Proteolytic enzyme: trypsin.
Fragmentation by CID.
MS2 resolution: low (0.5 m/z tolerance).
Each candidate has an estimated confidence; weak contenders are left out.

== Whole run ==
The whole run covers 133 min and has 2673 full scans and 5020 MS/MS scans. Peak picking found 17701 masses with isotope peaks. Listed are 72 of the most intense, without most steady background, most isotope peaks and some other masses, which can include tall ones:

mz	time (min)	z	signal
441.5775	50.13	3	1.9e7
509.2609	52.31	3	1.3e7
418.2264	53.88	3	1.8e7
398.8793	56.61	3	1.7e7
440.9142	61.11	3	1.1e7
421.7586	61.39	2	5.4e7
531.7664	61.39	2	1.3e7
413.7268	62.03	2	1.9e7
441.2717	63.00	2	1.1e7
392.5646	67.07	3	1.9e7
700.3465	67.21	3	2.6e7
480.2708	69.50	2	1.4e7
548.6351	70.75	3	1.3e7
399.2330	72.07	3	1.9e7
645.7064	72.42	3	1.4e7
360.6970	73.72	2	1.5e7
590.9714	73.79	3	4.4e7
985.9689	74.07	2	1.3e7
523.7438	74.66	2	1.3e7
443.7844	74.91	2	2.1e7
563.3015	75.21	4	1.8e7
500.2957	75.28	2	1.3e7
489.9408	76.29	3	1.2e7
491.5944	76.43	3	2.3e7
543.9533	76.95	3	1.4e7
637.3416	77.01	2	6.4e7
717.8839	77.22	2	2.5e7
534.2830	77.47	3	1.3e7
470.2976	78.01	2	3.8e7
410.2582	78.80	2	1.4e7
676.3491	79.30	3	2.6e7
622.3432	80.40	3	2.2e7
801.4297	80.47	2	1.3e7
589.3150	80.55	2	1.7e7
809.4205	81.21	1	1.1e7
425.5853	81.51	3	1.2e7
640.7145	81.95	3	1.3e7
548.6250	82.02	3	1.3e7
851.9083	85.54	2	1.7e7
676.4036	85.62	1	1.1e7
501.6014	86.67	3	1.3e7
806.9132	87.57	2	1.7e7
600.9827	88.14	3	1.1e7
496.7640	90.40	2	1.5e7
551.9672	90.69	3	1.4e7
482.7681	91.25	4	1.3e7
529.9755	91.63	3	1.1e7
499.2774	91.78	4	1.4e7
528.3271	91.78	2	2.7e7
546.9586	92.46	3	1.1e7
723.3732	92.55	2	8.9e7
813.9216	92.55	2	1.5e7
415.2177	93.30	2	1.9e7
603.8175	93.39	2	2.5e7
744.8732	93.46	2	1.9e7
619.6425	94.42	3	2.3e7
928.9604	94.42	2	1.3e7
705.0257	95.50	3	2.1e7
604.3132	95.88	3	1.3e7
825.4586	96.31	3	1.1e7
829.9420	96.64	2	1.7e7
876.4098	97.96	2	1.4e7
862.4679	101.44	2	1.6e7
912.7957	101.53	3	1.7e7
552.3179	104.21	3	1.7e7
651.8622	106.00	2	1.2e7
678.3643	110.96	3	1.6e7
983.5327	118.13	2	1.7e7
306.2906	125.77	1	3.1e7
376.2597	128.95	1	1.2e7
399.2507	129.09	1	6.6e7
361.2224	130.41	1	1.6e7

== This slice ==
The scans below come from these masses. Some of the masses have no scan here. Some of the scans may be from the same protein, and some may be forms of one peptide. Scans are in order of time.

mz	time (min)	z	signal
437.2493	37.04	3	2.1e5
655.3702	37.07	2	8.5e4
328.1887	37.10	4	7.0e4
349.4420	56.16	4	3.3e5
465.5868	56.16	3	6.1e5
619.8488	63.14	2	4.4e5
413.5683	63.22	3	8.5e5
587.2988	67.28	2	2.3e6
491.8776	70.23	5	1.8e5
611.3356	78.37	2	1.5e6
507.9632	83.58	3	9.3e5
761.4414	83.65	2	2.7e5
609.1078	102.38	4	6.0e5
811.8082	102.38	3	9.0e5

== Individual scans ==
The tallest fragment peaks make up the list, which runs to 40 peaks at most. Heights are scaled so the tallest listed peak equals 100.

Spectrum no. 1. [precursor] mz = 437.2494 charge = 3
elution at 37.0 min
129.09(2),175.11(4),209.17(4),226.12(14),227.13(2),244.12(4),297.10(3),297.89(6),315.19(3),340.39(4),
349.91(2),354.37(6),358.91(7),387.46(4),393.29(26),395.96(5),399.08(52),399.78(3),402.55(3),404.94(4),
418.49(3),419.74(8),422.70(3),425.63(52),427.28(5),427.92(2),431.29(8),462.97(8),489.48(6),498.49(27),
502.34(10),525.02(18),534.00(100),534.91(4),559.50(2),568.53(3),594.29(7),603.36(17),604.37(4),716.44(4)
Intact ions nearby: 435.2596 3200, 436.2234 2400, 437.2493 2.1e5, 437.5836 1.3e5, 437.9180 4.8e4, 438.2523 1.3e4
Peptide matches:
1) DKAAAHLTAGAKR (99%)
Fragment assignments: y11²⁺ at 534.00, y12³⁺ at 399.08, y10²⁺ at 498.49, y12-H2O³⁺ or y12-NH3³⁺ at 393.29, y11-H2O²⁺ at 525.02, y6 at 603.36, b2-H2O at 226.12, y5 at 502.34, y7²⁺ at 358.91, b6 at 594.29, b7²⁺ at 354.37, y8²⁺ at 427.28, b2 at 244.12, y6+i at 604.37, y1 at 175.11, y7 at 716.44, b3 at 315.19

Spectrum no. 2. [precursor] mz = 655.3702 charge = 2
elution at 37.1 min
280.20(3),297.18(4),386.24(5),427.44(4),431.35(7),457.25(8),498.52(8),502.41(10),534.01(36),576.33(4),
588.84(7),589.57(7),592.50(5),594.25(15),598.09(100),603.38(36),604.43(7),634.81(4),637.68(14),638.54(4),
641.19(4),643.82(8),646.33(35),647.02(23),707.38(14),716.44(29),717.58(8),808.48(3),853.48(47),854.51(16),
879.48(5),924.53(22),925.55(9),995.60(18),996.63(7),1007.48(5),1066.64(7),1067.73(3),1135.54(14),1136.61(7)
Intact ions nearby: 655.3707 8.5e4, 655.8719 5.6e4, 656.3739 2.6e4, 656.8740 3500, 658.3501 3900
The same neutral mass as scan 1, in a different charge state and at about the same time. Recurring here: that scan's b6, y5, y6, y7, y8²⁺, y10²⁺ and y11²⁺.
Peptide matches:
1) DKAAAHLTAGAKR (99%)
Fragment assignments: y12²⁺ at 598.09, y8 at 853.48, y6 at 603.38, y11²⁺ at 534.01, prec-H2O²⁺ at 646.33, y7 at 716.44, y9 at 924.53, y10 at 995.60, y8+i at 854.51, b6 at 594.25, b12 at 1135.54, b7 at 707.38, y5 at 502.41, y9+i at 925.55, b5 at 457.25, y7+i at 717.58, y10²⁺ at 498.52, y10+i at 996.63, y6+i at 604.43, y4 at 431.35, b12+i at 1136.61, y11 at 1066.64, y12-H2O²⁺ at 588.84, b4 at 386.24, b9 at 879.48, b11 at 1007.48, b6-H2O at 576.33, y8²⁺ at 427.44, b3-H2O at 297.18, y11+i at 1067.73, b8 at 808.48

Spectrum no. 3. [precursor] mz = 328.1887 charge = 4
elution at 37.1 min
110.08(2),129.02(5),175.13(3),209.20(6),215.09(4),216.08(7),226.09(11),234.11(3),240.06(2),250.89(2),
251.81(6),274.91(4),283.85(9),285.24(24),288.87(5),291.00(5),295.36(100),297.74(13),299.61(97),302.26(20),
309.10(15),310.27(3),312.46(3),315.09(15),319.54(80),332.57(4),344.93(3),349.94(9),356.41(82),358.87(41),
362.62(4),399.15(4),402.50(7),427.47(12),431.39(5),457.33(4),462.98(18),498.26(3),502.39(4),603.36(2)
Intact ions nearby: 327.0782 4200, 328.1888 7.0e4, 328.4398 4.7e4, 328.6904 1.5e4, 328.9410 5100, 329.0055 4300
The same neutral mass as scan 2, at another charge and at about the same time. The peaks in common include that scan's b5, y5, y6, y8²⁺ and y10²⁺.
Peptide matches:
1) DKAAAHLTAGAKR (99%)
Fragment assignments: y11³⁺ at 356.41, y7²⁺ at 358.87, y2-H2O or y8³⁺ at 285.24, y6²⁺ at 302.26, y9²⁺ at 462.98, b3 at 315.09, y9³⁺ at 309.10, b6²⁺ at 297.74, y8²⁺ at 427.47, b2-H2O at 226.09, y7-H2O²⁺ at 349.94, y5 at 502.39, b5 at 457.33, y10²⁺ at 498.26, y1 at 175.13, immonium H at 110.08, y6 at 603.36

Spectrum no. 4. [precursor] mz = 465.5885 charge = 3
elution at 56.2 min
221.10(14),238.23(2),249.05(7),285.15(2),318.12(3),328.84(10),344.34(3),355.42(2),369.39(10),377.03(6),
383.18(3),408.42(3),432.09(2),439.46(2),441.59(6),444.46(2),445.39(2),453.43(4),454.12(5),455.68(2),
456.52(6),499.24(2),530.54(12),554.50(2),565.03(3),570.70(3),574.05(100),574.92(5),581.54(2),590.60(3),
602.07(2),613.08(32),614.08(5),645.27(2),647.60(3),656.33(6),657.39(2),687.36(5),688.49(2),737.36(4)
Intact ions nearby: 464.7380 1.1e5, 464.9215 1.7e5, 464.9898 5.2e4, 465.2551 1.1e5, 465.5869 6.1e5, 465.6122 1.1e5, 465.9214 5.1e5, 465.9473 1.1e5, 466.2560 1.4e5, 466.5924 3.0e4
Peptide matches:
1) TFSMIKPDATKR (99%)
Fragment assignments: y10²⁺ at 574.05, a2 at 221.10, y9²⁺ at 530.54, b2 at 249.05, y6 at 687.36, b3-H2O at 318.12, y7²⁺ at 408.42, y6²⁺ at 344.34, y6+i at 688.49

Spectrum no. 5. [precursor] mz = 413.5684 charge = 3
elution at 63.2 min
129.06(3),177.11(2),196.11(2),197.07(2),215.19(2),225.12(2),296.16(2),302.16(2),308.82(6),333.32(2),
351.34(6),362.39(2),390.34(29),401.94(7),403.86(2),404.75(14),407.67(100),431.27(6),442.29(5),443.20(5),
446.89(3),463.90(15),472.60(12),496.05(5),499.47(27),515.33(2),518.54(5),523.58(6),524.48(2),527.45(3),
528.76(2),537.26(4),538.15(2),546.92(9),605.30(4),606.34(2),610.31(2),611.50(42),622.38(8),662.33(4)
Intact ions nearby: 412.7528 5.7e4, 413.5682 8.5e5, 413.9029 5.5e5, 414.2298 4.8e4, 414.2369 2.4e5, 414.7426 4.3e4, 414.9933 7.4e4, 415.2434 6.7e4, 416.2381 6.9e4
Peptide matches:
1) QIAFYGKGGIGK (99%)
Fragment assignments: prec-H2O³⁺ at 407.67, y8²⁺ at 390.34, y10²⁺ at 499.47, y9²⁺ at 463.90, b7²⁺ at 404.75, b11²⁺ at 546.92, y7²⁺ at 308.82, y5 at 431.27, b4-NH3 at 443.20, b4-H2O at 442.29, b5-H2O at 605.30, b6-H2O at 662.33, y1-H2O at 129.06, b3-NH3 at 296.16

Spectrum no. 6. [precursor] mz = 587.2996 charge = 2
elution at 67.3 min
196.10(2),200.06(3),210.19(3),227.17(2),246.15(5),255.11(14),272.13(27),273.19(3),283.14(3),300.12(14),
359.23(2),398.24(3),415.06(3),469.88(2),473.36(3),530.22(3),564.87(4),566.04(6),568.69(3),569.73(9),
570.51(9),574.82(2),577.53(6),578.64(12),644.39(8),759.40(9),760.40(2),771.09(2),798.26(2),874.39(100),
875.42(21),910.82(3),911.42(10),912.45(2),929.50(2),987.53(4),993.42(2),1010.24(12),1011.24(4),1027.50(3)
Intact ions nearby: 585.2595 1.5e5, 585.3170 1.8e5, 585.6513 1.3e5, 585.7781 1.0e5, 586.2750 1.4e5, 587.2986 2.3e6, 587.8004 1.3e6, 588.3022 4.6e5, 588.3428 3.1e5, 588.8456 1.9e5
Peptide matches:
1) WIDDGNNIVK (99%)
Fragment assignments: y8 at 874.39, a2 at 272.13, y8+i at 875.42, b2 at 300.12, b8-NH3 at 911.42, y7 at 759.40, y6 at 644.39, y2 at 246.15, y9 at 987.53, b9 at 1027.50, b4 at 530.22, b3 at 415.06, b2-NH3 at 283.14, y4 at 473.36, b7-NH3 at 798.26, b8-NH3+i at 912.45, y3 at 359.23, y7+i at 760.40

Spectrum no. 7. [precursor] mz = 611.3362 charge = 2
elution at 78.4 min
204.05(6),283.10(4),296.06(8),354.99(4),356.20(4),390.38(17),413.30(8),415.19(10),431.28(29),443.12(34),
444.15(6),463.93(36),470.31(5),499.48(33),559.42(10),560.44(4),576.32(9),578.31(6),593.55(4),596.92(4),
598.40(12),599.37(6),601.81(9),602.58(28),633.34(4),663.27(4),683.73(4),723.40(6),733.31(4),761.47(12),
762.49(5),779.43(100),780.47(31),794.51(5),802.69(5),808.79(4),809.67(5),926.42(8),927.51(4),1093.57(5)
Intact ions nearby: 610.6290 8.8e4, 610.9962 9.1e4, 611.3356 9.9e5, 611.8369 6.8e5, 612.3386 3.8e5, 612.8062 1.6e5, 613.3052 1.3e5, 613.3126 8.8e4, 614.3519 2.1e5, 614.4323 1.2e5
Against scan 5, the neutral mass is about 17.03 Da lighter. The peaks in common include that scan's y5, y8²⁺, y9²⁺ and y10²⁺.
Peptide matches:
1) (pyro)-QIAFYGKGGIGK (99%)
Fragment assignments: y8 at 779.43, y9²⁺ at 463.93, b4 at 443.12, y10²⁺ at 499.48, y8+i at 780.47, y5 at 431.28, prec-H2O²⁺ at 602.58, y8²⁺ at 390.38, a4 at 415.19, y6 at 559.42, b3 at 296.06, y5-H2O at 413.30, y9 at 926.42, y2 at 204.05, b4+i at 444.15, a5 at 578.31, y11-NH3 at 1093.57, y6+i at 560.44, y4-H2O at 356.20, y9+i at 927.51, b6 at 663.27

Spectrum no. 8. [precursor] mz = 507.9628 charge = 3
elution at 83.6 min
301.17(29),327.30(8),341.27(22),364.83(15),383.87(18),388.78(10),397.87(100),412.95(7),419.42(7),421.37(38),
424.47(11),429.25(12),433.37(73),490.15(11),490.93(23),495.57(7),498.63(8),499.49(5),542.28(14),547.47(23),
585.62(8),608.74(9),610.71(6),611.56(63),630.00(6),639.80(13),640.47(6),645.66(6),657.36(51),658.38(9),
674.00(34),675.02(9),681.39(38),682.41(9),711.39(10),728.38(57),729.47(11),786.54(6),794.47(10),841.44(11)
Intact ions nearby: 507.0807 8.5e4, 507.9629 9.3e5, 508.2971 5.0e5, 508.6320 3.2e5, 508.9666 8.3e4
Peptide matches:
1) SGRPIGILADLQGPK (99%)
Fragment assignments: b8²⁺ at 397.87, b9²⁺ at 433.37, y12²⁺ or b12²⁺ at 611.56, y7 at 728.38, y6 at 657.36, b7 at 681.39, y8²⁺ at 421.37, y3 or b3 at 301.17, b11²⁺ at 547.47, b10²⁺ at 490.93, b7²⁺ at 341.27, y7²⁺ at 364.83, y5 at 542.28, b13²⁺ at 639.80, y4 at 429.25, y7+i at 729.47, b9-H2O²⁺ at 424.47, y8 at 841.44, b8-H2O²⁺ at 388.78, b8 at 794.47, y7-NH3 at 711.39, y6+i at 658.38, b7+i at 682.41

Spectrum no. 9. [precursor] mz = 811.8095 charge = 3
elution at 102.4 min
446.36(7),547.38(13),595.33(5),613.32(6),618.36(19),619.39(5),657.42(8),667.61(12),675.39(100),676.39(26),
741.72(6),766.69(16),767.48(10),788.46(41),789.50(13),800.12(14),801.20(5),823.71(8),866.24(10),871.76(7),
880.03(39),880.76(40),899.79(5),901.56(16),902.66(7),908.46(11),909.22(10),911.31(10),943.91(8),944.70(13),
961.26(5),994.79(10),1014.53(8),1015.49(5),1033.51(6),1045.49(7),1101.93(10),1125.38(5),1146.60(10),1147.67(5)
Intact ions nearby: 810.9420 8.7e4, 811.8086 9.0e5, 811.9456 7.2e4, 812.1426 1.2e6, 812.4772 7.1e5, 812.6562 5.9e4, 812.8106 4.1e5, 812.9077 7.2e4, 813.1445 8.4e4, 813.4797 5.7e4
Peptide matches:
1) ALTDLVTTHKPEILLLGATTLGR (99%)
Fragment assignments: y7 at 675.39, y8 at 788.46, b16²⁺ at 880.03, y7+i at 676.39, y6 at 618.36, y9 at 901.56, y5 at 547.38, y8+i at 789.50, b17²⁺ at 908.46, y17²⁺ at 911.31, b21²⁺ at 1101.93, b19²⁺ at 994.79, y10 at 1014.53, b15²⁺ at 823.71, y7-H2O at 657.42, y4 at 446.36, y9+i at 902.66, b6 at 613.32, y14²⁺ at 741.72, y10+i at 1015.49, y21²⁺ at 1125.38, b6-H2O at 595.33, y6+i at 619.39

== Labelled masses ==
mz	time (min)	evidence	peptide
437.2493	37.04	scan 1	DKAAAHLTAGAKR
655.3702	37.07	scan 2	DKAAAHLTAGAKR
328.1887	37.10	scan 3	DKAAAHLTAGAKR
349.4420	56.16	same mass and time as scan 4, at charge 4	TFSMIKPDATKR
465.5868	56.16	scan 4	TFSMIKPDATKR
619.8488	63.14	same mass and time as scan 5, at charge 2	QIAFYGKGGIGK
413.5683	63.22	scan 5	QIAFYGKGGIGK
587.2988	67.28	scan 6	WIDDGNNIVK
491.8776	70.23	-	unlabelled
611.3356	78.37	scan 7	(pyro)-QIAFYGKGGIGK
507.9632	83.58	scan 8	SGRPIGILADLQGPK
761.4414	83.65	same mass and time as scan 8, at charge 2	SGRPIGILADLQGPK
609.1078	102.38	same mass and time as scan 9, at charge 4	ALTDLVTTHKPEILLLGATTLGR
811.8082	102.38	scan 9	ALTDLVTTHKPEILLLGATTLGR